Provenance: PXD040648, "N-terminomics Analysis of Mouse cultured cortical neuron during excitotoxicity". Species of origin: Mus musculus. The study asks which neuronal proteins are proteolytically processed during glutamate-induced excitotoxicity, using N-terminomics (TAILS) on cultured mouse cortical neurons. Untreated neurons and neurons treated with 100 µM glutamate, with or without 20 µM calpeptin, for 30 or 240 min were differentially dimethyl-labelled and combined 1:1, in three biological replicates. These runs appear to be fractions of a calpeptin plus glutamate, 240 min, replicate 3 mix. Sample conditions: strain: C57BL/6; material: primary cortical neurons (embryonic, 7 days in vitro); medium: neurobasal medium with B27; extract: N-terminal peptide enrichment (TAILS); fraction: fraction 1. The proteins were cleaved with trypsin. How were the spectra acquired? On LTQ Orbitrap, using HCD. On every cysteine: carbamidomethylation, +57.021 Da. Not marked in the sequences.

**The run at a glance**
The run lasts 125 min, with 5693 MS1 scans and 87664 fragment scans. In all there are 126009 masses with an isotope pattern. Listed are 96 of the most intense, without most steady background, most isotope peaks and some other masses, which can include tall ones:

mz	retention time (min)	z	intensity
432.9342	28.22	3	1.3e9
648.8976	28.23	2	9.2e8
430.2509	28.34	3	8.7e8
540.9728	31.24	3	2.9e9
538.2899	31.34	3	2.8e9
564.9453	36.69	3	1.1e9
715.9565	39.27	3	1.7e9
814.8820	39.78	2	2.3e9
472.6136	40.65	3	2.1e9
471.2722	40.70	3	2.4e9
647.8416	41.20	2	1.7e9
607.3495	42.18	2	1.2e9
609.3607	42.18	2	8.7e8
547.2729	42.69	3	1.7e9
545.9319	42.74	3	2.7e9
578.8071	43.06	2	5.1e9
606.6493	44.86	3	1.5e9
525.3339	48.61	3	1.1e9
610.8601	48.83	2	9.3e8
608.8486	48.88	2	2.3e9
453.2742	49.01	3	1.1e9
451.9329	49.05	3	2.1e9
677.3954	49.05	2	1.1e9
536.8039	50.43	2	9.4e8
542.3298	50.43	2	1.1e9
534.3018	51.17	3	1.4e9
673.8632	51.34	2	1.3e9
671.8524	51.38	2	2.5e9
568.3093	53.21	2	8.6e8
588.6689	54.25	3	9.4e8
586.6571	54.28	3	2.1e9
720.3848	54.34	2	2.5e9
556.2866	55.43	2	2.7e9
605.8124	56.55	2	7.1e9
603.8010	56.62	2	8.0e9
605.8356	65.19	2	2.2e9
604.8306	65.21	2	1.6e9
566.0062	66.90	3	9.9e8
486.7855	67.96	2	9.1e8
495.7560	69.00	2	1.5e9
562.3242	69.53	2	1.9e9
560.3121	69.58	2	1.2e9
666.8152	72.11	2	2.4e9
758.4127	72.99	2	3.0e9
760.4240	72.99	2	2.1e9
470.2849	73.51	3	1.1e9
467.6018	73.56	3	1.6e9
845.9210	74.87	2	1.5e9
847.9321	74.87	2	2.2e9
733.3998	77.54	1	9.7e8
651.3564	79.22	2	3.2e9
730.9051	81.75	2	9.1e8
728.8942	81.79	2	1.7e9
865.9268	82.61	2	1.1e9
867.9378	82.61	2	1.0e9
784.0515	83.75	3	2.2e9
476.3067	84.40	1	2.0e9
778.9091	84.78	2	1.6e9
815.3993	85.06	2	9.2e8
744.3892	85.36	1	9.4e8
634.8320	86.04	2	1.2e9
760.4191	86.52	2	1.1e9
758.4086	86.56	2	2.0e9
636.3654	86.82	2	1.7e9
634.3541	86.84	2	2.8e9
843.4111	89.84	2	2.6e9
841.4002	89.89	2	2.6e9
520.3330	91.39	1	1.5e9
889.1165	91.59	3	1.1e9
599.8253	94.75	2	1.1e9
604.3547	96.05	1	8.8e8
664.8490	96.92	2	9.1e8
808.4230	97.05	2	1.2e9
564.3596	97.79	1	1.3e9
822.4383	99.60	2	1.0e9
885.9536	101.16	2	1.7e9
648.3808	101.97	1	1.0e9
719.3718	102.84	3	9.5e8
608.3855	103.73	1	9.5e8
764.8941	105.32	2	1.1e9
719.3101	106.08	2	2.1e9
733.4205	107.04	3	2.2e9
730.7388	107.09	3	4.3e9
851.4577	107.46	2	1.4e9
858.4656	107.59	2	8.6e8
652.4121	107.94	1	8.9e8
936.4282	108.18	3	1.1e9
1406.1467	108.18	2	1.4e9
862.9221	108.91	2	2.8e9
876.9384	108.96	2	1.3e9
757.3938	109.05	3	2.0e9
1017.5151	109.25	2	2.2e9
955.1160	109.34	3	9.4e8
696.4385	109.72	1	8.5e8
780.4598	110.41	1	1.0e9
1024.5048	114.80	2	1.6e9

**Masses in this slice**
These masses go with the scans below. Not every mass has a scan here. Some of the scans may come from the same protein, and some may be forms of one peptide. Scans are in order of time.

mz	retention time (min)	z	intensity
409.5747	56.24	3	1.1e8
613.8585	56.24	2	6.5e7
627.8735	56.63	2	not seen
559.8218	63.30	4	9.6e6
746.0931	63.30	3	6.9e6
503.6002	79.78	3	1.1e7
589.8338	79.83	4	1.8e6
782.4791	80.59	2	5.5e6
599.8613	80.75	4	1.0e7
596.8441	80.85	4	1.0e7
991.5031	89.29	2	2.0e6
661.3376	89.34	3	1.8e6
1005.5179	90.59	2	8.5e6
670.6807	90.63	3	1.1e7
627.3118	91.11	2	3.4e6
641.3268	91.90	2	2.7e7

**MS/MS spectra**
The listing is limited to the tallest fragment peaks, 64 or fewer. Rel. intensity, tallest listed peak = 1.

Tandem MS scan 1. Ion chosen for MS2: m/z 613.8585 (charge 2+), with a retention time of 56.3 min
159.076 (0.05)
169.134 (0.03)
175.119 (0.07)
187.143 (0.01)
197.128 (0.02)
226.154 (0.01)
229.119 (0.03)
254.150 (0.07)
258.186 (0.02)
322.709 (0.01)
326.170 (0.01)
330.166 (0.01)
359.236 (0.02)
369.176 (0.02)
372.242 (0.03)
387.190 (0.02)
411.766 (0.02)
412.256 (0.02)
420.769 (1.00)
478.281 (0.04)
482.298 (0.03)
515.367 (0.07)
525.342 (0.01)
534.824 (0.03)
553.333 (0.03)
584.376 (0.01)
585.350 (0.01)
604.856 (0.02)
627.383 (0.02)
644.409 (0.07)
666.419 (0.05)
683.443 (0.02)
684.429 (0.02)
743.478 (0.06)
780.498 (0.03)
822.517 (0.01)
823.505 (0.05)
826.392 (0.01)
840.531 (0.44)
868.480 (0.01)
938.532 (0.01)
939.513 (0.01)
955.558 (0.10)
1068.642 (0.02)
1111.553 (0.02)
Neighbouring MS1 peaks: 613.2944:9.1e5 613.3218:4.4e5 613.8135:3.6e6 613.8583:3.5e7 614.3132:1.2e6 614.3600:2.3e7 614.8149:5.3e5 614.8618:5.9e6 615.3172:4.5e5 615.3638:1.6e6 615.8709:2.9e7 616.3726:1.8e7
Annotated peaks: 175.12 = y1, 515.37 = y4, 644.41 = y5, 322.71 = y5^2, 743.48 = y6, 372.24 = y6^2, 840.53 = y7, 420.77 = y7^2, 955.56 = y8, 478.28 = y8^2, 1068.64 = y9, 534.82 = y9^2, 585.35 = y10^2, 159.08 = b2, 387.19 = b4, 868.48 = b8, 939.51 = b9, 627.38 = y5-NH3, 822.52 = y7-H2O, 823.51 = y7-NH3, 411.77 = y7-H2O^2, 412.26 = y7-NH3^2, 938.53 = y8-NH3, 254.15 = b3-H2O, 369.18 = b4-H2O, 604.86 = precursor-H2O^2, 169.13 = int PV-CO, 197.13 = int PV, 229.12 = int LD, 326.17 = int LDP, 330.17 = int TLD, 482.30 = int PVEK[Dimethyl], 553.33 = int PVEK[Dimethyl]A, 666.42 = int PVEK[Dimethyl]AL
Plausible peptides:
1. GTLDPVEK[Dimethyl]ALR (confidence 90%)

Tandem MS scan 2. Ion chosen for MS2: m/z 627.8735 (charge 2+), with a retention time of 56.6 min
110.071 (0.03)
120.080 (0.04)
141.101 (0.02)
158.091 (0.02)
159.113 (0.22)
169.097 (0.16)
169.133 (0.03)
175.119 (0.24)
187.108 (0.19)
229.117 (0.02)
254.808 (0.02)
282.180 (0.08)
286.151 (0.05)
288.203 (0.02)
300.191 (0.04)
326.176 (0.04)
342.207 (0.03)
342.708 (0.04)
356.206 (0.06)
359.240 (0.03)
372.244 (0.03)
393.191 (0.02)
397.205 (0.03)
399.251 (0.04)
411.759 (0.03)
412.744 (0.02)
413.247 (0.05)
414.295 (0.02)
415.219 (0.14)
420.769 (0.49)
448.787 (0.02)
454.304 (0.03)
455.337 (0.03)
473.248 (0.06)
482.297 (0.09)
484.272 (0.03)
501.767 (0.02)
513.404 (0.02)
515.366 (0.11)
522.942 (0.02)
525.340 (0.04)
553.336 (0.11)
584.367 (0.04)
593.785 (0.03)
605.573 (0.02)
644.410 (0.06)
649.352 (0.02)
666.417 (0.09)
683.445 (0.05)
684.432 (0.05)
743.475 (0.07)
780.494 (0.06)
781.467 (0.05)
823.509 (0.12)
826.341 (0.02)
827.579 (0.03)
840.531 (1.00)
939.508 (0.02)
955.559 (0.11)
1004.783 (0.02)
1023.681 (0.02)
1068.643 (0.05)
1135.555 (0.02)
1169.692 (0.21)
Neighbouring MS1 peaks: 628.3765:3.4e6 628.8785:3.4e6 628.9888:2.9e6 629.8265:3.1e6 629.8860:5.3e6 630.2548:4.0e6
Relative to scan 1, the neutral mass is about 28.03 Da heavier. Shared peaks include scan 1's y4, y5, y6, y6^2, y7, y7^2, y8 and y9. Shifted by that mass: that scan's b2 to 187.11, b4 to 415.22.
Annotated peaks: 175.12 = y1, 288.20 = y2, 359.24 = y3, 515.37 = y4, 644.41 = y5, 743.48 = y6, 372.24 = y6^2, 840.53 = y7, 420.77 = y7^2, 955.56 = y8, 1068.64 = y9, 1169.69 = y10, 187.11 = b2, 300.19 = b3, 415.22 = b4, 484.27 = b9^2, 158.09 = y1-NH3, 823.51 = y7-NH3, 169.10 = b2-H2O, 282.18 = b3-H2O, 397.21 = b4-H2O, 159.11 = a2, 229.12 = int LD, 482.30 = int PVEK[Dimethyl], 553.34 = int PVEK[Dimethyl]A, 666.42 = int PVEK[Dimethyl]AL
Plausible peptides:
1. [Dimethyl]-GTLDPVEK[Dimethyl]ALR (confidence 90%)

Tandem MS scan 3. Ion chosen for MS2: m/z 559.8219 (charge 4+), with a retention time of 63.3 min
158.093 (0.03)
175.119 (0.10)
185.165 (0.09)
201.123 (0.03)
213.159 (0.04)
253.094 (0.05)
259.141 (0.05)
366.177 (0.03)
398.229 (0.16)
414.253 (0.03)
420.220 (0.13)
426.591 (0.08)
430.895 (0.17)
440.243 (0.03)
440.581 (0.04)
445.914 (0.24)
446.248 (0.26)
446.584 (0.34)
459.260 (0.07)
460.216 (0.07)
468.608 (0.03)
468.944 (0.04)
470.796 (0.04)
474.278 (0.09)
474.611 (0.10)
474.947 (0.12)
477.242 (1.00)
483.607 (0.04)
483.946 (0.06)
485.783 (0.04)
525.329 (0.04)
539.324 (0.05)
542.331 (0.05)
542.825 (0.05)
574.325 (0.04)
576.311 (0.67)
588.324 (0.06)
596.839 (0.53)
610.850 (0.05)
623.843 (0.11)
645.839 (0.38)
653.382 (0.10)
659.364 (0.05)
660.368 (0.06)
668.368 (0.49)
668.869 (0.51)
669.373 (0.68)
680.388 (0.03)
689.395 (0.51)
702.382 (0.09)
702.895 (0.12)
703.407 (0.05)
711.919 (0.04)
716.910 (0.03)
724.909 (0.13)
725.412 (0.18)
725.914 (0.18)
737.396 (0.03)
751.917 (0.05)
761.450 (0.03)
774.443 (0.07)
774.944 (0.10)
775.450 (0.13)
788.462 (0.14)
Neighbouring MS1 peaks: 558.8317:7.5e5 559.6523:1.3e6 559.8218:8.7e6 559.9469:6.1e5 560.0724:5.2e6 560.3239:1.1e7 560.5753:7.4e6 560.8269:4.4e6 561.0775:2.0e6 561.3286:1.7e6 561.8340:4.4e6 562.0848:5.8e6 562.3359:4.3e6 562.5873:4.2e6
Annotated peaks: 175.12 = y1, 420.22 = y4, 477.24 = y5, 576.31 = y6, 689.40 = y7, 788.46 = y8, 485.78 = b8^2, 610.85 = b10^2, 668.37 = b11^2, 445.91 = b11^3, 724.91 = b12^2, 483.61 = b12^3, 774.44 = b13^2, 158.09 = y1-NH3, 259.14 = y2-NH3, 460.22 = y5-NH3, 659.36 = b11-H2O^2, 185.17 = int IV-CO, 213.16 = int IV, 253.09 = int HD, 366.18 = int IHD, 446.25 = b11^3 13C, 446.58 = b11^3 13C2, 483.95 = b12^3 13C, 668.87 = b11^2 13C, 669.37 = b11^2 13C2, 725.41 = b12^2 13C, 725.91 = b12^2 13C2, 774.94 = b13^2 13C, 775.45 = b13^2 13C2
Plausible peptides:
1. [Dimethyl]-DAK[Dimethyl]LDK[Dimethyl]SQIHDIVLVGGSTR (confidence 90%)

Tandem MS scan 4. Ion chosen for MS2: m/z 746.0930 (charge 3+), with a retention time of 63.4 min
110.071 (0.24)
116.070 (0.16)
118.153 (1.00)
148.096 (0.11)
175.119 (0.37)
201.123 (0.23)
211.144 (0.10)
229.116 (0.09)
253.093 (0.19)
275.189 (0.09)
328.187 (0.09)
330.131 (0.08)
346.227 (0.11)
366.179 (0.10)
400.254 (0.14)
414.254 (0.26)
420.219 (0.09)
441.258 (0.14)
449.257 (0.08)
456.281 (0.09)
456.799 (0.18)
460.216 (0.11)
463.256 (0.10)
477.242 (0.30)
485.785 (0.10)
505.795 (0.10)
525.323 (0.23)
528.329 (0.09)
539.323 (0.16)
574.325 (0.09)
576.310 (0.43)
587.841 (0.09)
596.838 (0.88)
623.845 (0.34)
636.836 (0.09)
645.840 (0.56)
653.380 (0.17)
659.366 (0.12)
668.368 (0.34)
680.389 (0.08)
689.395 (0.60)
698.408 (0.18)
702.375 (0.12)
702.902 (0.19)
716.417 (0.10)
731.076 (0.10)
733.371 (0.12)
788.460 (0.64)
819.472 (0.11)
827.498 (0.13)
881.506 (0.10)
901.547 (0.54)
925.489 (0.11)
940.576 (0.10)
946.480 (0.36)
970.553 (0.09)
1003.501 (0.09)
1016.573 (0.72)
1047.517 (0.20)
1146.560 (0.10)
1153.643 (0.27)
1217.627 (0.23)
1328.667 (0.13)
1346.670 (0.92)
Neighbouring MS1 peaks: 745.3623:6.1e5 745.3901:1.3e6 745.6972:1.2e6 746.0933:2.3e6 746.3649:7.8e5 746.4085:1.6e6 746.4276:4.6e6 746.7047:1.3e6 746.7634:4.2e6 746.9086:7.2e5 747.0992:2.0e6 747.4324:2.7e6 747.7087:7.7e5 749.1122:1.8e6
Same neutral mass as scan 3, at another charge and at about the same time. Recurring here: that scan's b8^2, b11^2, y1, y4, y5, y6, y7 and y8.
Annotated peaks: 175.12 = y1, 420.22 = y4, 477.24 = y5, 576.31 = y6, 689.40 = y7, 788.46 = y8, 901.55 = y9, 1016.57 = y10, 1153.64 = y11, 819.47 = y15^2, 698.41 = y19^3, 970.55 = b8, 485.79 = b8^2, 668.37 = b11^2, 460.22 = y5-NH3, 659.37 = b11-H2O^2, 116.07 = a1, 328.19 = int DIV, 366.18 = int IHD, 456.28 = int AK[Dimethyl]LD, 110.07 = H immonium
Plausible peptides:
1. [Dimethyl]-DAK[Dimethyl]LDK[Dimethyl]SQIHDIVLVGGSTR (confidence 90%)

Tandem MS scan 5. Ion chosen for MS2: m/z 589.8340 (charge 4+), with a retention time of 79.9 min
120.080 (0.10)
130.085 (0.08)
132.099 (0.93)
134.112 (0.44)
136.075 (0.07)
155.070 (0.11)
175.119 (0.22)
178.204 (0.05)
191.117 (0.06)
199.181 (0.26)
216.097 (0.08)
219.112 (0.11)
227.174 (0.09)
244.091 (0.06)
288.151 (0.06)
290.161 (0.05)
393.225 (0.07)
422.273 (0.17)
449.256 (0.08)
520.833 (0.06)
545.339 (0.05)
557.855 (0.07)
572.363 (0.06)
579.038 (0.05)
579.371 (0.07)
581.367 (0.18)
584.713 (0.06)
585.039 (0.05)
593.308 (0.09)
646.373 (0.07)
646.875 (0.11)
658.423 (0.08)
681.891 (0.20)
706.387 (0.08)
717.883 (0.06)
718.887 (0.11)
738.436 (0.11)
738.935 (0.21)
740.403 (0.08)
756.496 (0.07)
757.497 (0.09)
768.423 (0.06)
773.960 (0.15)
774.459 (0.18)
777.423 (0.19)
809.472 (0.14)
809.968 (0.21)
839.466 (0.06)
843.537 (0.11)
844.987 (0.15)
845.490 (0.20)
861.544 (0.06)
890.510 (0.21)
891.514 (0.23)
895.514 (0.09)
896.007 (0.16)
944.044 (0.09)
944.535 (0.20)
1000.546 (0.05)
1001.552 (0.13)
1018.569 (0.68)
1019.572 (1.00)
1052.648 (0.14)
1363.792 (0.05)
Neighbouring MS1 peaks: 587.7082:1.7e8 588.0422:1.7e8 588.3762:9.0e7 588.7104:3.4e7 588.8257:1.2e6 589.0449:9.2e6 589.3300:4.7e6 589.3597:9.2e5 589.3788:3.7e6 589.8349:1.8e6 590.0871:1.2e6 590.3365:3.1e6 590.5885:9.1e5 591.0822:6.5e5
Annotated peaks: 175.12 = y1, 843.54 = y7, 422.27 = y7^2, 646.37 = y11^2, 681.89 = y12^2, 738.44 = y13^2, 773.96 = y14^2, 809.47 = y15^2, 844.99 = y16^2, 895.51 = y17^2, 944.04 = y18^2, 227.17 = b2, 1018.57 = b20-NH3^2, 199.18 = a2, 136.08 = Y immonium, 646.88 = y11^2 13C, 774.46 = y14^2 13C, 809.97 = y15^2 13C, 845.49 = y16^2 13C
Plausible peptides:
1. IINEPTAAAIAYGLDK[Dimethyl]K[Dimethyl]VGAER (confidence 80%)

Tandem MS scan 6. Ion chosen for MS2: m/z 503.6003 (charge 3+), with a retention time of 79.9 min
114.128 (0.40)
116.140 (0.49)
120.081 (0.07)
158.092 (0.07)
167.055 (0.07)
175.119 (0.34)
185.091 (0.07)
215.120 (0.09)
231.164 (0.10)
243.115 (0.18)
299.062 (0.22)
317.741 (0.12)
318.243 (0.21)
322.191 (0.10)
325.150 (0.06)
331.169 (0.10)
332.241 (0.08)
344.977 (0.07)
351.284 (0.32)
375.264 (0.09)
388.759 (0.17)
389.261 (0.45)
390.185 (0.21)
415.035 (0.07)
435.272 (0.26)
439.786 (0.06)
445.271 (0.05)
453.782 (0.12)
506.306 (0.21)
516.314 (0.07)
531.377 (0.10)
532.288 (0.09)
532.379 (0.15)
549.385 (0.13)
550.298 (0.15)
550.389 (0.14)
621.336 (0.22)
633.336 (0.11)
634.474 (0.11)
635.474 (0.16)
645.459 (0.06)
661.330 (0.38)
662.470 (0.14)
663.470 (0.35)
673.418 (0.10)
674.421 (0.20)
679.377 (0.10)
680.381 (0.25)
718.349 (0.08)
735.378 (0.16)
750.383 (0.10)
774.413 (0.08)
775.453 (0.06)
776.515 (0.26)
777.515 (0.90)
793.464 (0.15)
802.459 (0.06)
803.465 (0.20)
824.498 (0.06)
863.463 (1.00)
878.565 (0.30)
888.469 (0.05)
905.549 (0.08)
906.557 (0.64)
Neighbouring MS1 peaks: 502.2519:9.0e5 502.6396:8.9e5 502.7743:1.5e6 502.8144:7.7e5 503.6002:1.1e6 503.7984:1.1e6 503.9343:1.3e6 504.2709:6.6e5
Annotated peaks: 175.12 = y1, 322.19 = y2, 435.27 = y3, 550.30 = y4, 621.34 = y5, 735.38 = y6, 532.29 = b4, 661.33 = b5, 331.17 = b5^2, 774.41 = b6, 158.09 = y1-NH3, 718.35 = y6-NH3, 633.34 = a5, 120.08 = F immonium
Plausible peptides:
1. AR[Methyl]FE[Methyl]ELNADLFR (confidence 50%)
2. ARFE[Methyl]E[Methyl]LNADLFR (confidence 25%)
3. AR[Methyl]FEE[Methyl]LNADLFR (confidence 10%)
The fragments leave the site open.

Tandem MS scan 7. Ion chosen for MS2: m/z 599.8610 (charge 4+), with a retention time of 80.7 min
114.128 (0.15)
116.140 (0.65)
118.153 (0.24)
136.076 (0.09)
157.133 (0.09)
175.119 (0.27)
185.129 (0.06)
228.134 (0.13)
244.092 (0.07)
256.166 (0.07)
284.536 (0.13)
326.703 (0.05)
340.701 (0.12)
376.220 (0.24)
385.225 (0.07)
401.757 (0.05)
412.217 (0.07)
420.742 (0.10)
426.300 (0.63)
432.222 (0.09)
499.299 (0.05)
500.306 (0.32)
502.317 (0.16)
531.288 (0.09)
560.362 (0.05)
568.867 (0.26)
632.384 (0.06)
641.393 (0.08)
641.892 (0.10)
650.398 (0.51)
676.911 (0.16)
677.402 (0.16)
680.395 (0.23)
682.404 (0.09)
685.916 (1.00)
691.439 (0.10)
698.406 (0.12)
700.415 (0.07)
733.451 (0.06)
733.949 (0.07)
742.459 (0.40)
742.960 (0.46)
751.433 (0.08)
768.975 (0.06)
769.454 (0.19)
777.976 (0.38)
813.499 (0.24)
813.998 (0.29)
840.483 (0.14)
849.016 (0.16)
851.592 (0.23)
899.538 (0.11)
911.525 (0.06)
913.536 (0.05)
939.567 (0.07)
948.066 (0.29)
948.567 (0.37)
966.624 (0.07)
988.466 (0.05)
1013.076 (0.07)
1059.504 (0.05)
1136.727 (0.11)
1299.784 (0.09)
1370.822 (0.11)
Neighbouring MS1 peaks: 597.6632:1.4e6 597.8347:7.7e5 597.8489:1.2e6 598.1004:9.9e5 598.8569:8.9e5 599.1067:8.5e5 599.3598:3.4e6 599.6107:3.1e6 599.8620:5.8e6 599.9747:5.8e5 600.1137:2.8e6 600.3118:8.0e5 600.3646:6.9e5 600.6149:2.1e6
Annotated peaks: 175.12 = y1, 432.22 = y4, 531.29 = y5, 691.44 = y6, 851.59 = y7, 426.30 = y7^2, 284.54 = y7^3, 966.62 = y8, 1136.73 = y10, 568.87 = y10^2, 1299.78 = y11, 650.40 = y11^2, 1370.82 = y12, 685.92 = y12^2, 742.46 = y13^2, 777.98 = y14^2, 813.50 = y15^2, 849.02 = y16^2, 899.54 = y17^2, 948.07 = y18^2, 632.38 = y18^3, 502.32 = b4, 700.42 = b6, 913.54 = b9, 641.39 = y11-H2O^2, 641.89 = y11-NH3^2, 676.91 = y12-H2O^2, 677.40 = y12-NH3^2, 733.45 = y13-H2O^2, 733.95 = y13-NH3^2, 768.98 = y14-H2O^2, 769.45 = y14-NH3^2, 682.40 = b6-H2O, 118.15 = a1, 157.13 = int AI-CO, 185.13 = int AI, 228.13 = int IN, 244.09 = int NE, 256.17 = int AAI, 412.22 = int PTAAA, 136.08 = Y immonium, 742.96 = y13^2 13C, 814.00 = y15^2 13C, 948.57 = y18^2 13C
Plausible peptides:
1. [Dimethyl:2H(4)]-IINEPTAAAIAYGLDK[Dimethyl:2H(4)]K[Dimethyl:2H(4)]VGAER (confidence 90%)

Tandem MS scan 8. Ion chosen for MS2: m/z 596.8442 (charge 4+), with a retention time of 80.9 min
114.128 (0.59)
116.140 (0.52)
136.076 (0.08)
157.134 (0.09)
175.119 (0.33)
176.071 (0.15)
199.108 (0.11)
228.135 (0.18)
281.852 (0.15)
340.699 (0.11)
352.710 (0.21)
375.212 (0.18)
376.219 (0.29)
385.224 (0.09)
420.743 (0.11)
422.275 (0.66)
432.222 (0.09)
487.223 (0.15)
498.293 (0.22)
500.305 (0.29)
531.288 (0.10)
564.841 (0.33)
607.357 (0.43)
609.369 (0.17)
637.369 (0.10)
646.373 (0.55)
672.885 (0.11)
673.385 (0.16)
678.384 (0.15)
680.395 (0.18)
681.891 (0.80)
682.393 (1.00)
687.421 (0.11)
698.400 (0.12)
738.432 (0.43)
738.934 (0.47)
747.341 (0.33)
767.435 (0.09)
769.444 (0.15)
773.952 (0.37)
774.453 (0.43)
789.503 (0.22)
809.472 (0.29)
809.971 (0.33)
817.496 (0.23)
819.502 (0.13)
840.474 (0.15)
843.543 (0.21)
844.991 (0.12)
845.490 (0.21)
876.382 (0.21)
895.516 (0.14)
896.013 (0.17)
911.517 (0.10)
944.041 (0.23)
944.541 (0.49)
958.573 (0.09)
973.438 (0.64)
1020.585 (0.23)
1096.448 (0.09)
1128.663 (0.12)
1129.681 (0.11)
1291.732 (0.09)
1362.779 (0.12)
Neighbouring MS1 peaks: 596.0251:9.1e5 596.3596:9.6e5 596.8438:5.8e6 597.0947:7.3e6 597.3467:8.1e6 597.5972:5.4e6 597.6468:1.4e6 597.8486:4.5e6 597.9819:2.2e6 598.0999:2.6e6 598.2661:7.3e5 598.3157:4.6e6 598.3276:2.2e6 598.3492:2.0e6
Compared with scan 7, this peptide measures about 12.07 Da lighter. Shared peaks include scan 7's y1, y4 and y5.
Annotated peaks: 175.12 = y1, 432.22 = y4, 531.29 = y5, 687.42 = y6, 843.54 = y7, 422.28 = y7^2, 281.85 = y7^3, 958.57 = y8, 1128.66 = y10, 564.84 = y10^2, 1291.73 = y11, 646.37 = y11^2, 1362.78 = y12, 681.89 = y12^2, 738.43 = y13^2, 773.95 = y14^2, 809.47 = y15^2, 844.99 = y16^2, 895.52 = y17^2, 944.04 = y18^2, 498.29 = b4, 767.44 = b7, 637.37 = y11-H2O^2, 672.89 = y12-H2O^2, 673.39 = y12-NH3^2, 678.38 = b6-H2O, 840.47 = b16-H2O^2, 114.13 = a1, 199.11 = int PT, 228.14 = int IN, 136.08 = Y immonium, 682.39 = y12^2 13C, 738.93 = y13^2 13C, 774.45 = y14^2 13C, 809.97 = y15^2 13C, 845.49 = y16^2 13C, 896.01 = y17^2 13C, 944.54 = y18^2 13C
Plausible peptides:
1. [Dimethyl]-IINEPTAAAIAYGLDK[Dimethyl]K[Dimethyl]VGAER (confidence 90%)

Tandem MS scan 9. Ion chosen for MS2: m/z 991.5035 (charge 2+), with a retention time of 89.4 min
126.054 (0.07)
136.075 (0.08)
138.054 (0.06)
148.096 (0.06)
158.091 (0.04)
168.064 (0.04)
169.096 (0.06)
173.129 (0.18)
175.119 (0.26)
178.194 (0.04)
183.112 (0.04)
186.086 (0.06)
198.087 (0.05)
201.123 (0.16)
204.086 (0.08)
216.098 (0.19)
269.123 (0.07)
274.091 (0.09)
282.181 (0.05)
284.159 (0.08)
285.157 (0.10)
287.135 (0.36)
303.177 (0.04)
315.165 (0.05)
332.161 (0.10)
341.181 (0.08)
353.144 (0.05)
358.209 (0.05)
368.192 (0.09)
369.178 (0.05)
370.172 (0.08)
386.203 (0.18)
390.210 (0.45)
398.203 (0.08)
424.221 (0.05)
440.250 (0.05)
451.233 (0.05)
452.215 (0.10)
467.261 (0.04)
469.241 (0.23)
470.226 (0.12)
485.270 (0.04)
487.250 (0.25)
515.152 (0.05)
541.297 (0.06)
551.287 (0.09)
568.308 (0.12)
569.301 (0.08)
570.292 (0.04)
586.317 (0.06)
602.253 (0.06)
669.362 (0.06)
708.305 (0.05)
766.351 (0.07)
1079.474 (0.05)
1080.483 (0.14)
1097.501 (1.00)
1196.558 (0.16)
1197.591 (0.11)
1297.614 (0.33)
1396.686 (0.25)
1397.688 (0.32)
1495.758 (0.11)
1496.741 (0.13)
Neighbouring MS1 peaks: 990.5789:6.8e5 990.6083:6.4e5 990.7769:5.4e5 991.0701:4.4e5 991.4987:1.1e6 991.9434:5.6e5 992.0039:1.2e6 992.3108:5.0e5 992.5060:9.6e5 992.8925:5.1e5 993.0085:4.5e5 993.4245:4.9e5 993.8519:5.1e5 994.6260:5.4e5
Annotated peaks: 175.12 = y1, 303.18 = y2, 390.21 = y3, 766.35 = y6, 1097.50 = y9, 1196.56 = y10, 1297.61 = y11, 1396.69 = y12, 1495.76 = y13, 201.12 = b2, 487.25 = b5, 586.32 = b6, 158.09 = y1-NH3, 602.25 = y5-NH3, 1080.48 = y9-NH3, 183.11 = b2-H2O, 284.16 = b3-H2O, 398.20 = b4-H2O, 469.24 = b5-H2O, 470.23 = b5-NH3, 568.31 = b6-H2O, 173.13 = a2, 169.10 = int PA, 186.09 = int NA, 198.09 = int TN-H2O, 216.10 = int TN, 269.12 = int TNA-H2O, 285.16 = int NAV, 287.14 = int TNA, 315.17 = int VTN, 332.16 = int PAY, 386.20 = int VTNA, 136.08 = Y immonium, 1397.69 = y12 13C
Plausible peptides:
1. TVTNAVVTVPAYFNDSQR (confidence 99%)

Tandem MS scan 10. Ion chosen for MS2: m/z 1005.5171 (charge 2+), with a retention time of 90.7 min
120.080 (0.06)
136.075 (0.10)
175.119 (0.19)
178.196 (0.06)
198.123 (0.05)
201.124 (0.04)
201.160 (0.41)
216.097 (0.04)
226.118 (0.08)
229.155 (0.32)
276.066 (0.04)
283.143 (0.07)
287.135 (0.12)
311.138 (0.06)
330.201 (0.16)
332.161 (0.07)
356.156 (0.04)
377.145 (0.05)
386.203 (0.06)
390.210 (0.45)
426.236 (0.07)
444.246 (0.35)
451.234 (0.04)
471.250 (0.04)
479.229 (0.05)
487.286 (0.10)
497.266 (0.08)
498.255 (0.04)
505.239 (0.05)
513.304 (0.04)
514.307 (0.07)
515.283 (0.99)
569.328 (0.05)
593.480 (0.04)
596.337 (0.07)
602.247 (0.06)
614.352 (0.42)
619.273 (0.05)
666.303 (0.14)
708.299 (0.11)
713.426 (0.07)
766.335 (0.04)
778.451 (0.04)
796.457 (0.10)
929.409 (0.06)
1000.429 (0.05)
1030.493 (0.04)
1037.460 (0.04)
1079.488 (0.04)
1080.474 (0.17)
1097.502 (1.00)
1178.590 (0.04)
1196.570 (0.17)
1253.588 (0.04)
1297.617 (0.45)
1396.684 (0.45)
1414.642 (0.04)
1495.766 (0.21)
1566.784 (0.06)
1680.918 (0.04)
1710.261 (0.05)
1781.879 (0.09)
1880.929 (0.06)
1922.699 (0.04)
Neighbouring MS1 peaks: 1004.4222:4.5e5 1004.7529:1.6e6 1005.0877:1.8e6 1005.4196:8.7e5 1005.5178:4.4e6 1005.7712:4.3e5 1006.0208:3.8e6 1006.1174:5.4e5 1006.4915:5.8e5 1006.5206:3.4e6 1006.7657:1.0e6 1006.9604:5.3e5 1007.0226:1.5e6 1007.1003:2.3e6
Compared with scan 9, this peptide measures about 28.03 Da heavier. Shared peaks include that scan's y1, y3, y9, y10, y11, y12 and y13. Moved by the same mass: scan 9's b2 to 229.16, b5 to 515.28, b6 to 614.35.
Annotated peaks: 175.12 = y1, 390.21 = y3, 505.24 = y4, 619.27 = y5, 929.41 = y7, 1097.50 = y9, 1196.57 = y10, 1297.62 = y11, 1396.68 = y12, 1495.77 = y13, 1566.78 = y14, 1781.88 = y16, 1880.93 = y17, 229.16 = b2, 330.20 = b3, 444.25 = b4, 515.28 = b5, 614.35 = b6, 713.43 = b7, 602.25 = y5-NH3, 1079.49 = y9-H2O, 1080.47 = y9-NH3, 426.24 = b4-H2O, 497.27 = b5-H2O, 498.26 = b5-NH3, 596.34 = b6-H2O, 796.46 = b8-H2O, 201.16 = a2, 487.29 = a5, 201.12 = int VT, 216.10 = int TN, 283.14 = int YF-CO, 287.14 = int TNA, 311.14 = int YF, 332.16 = int PAY, 377.15 = int FND, 386.20 = int VTNA, 479.23 = int PAYF, 708.30 = int PAYFND, 120.08 = F immonium, 136.08 = Y immonium
Plausible peptides:
1. [Dimethyl]-TVTNAVVTVPAYFNDSQR (confidence 90%)

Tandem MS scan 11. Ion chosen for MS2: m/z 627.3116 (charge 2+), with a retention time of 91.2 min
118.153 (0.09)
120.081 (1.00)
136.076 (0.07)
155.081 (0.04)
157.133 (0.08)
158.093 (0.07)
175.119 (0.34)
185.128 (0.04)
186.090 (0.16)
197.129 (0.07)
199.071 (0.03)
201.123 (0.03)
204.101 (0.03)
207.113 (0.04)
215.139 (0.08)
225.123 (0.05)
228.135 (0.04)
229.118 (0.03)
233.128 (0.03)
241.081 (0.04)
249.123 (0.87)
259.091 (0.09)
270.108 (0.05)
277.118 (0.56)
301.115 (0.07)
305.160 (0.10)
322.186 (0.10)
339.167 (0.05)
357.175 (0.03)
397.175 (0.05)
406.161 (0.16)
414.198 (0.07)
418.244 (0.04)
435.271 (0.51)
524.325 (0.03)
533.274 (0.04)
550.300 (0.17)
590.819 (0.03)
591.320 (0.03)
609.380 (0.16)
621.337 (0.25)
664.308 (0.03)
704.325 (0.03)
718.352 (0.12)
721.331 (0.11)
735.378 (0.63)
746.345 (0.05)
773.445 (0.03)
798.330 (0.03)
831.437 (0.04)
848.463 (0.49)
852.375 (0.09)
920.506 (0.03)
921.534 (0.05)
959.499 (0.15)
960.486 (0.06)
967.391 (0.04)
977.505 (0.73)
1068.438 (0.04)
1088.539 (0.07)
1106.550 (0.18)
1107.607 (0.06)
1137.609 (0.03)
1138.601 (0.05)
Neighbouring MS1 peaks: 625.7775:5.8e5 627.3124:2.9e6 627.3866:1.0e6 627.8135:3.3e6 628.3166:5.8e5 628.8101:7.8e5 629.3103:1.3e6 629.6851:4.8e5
Annotated peaks: 175.12 = y1, 322.19 = y2, 435.27 = y3, 550.30 = y4, 621.34 = y5, 735.38 = y6, 848.46 = y7, 977.51 = y8, 1106.55 = y9, 277.12 = b2, 406.16 = b3, 704.33 = b6, 158.09 = y1-NH3, 305.16 = y2-NH3, 418.24 = y3-NH3, 533.27 = y4-NH3, 718.35 = y6-NH3, 831.44 = y7-NH3, 959.50 = y8-H2O, 960.49 = y8-NH3, 1088.54 = y9-H2O, 249.12 = a2, 201.12 = int DL-CO, 228.14 = int LN, 229.12 = int DL, 241.08 = int EE-H2O, 259.09 = int EE, 301.12 = int NAD, 339.17 = int ELN-H2O, 357.18 = int ELN, 414.20 = int LNAD, 120.08 = F immonium
Plausible peptides:
1. FEELNADLFR (confidence 99%)

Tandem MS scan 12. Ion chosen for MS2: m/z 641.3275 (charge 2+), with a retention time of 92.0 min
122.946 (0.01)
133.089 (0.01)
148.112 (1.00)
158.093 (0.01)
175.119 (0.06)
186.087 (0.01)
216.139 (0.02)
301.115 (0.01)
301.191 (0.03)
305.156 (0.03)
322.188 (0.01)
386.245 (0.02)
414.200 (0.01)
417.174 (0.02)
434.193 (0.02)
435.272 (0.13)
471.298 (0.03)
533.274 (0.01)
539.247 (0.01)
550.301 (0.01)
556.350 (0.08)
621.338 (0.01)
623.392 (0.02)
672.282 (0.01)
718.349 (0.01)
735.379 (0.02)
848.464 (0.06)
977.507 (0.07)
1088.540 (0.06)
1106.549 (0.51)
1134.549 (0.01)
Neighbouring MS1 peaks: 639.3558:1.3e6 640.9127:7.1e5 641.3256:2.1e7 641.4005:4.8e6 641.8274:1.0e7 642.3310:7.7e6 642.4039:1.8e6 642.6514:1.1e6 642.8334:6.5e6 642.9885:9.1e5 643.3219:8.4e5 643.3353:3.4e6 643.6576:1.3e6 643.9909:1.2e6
Compared with scan 11, the neutral mass is about 28.03 Da heavier. The peaks in common include scan 11's y2, y3, y4, y5, y6, y7, y8 and y9. Moved by the same mass: that scan's b3 to 434.19.
Annotated peaks: 175.12 = y1, 322.19 = y2, 435.27 = y3, 550.30 = y4, 621.34 = y5, 735.38 = y6, 848.46 = y7, 977.51 = y8, 1106.55 = y9, 434.19 = b3, 158.09 = y1-NH3, 533.27 = y4-NH3, 718.35 = y6-NH3, 1088.54 = y9-H2O, 148.11 = a1, 186.09 = int NA, 301.12 = int NAD, 414.20 = int LNAD
Plausible peptides:
1. [Dimethyl]-FEELNADLFR (confidence 90%)

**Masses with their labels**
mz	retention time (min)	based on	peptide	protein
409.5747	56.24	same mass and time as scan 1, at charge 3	GTLDPVEK[Dimethyl]ALR	Hspa8
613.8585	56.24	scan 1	GTLDPVEK[Dimethyl]ALR	Hspa8
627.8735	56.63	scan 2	[Dimethyl]-GTLDPVEK[Dimethyl]ALR	Hspa8
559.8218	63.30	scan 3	[Dimethyl]-DAK[Dimethyl]LDK[Dimethyl]SQIHDIVLVGGSTR	Hspa8
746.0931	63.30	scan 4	[Dimethyl]-DAK[Dimethyl]LDK[Dimethyl]SQIHDIVLVGGSTR	Hspa8
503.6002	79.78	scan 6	AR[Methyl]FE[Methyl]ELNADLFR (site uncertain)	Hspa8 (or a close relative)
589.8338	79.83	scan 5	IINEPTAAAIAYGLDK[Dimethyl]K[Dimethyl]VGAER (uncertain)	Hspa8, if the peptide is right
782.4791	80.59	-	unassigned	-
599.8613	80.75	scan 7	[Dimethyl:2H(4)]-IINEPTAAAIAYGLDK[Dimethyl:2H(4)]K[Dimethyl:2H(4)]VGAER	Hspa8
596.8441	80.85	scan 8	[Dimethyl]-IINEPTAAAIAYGLDK[Dimethyl]K[Dimethyl]VGAER	Hspa8
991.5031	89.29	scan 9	TVTNAVVTVPAYFNDSQR	Hspa8
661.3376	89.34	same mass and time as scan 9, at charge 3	TVTNAVVTVPAYFNDSQR	Hspa8
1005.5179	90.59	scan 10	[Dimethyl]-TVTNAVVTVPAYFNDSQR	Hspa8
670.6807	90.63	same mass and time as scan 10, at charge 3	[Dimethyl]-TVTNAVVTVPAYFNDSQR	Hspa8
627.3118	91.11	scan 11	FEELNADLFR	Hspa8 (or a close relative)
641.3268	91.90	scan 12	[Dimethyl]-FEELNADLFR	Hspa8 (or a close relative)

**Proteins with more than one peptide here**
- Scans 1, 2, 3, 4, 6, 7, 8, 9, 10, 11 and 12: 6 peptides of Heat shock cognate 71 kDa protein (Hspa8, P63017). These scans cover residues 138-155, 172-193 and 300-342 of its 646 residues. 2 of the peptides could also come from a close relative. Scan 5 may belong here too.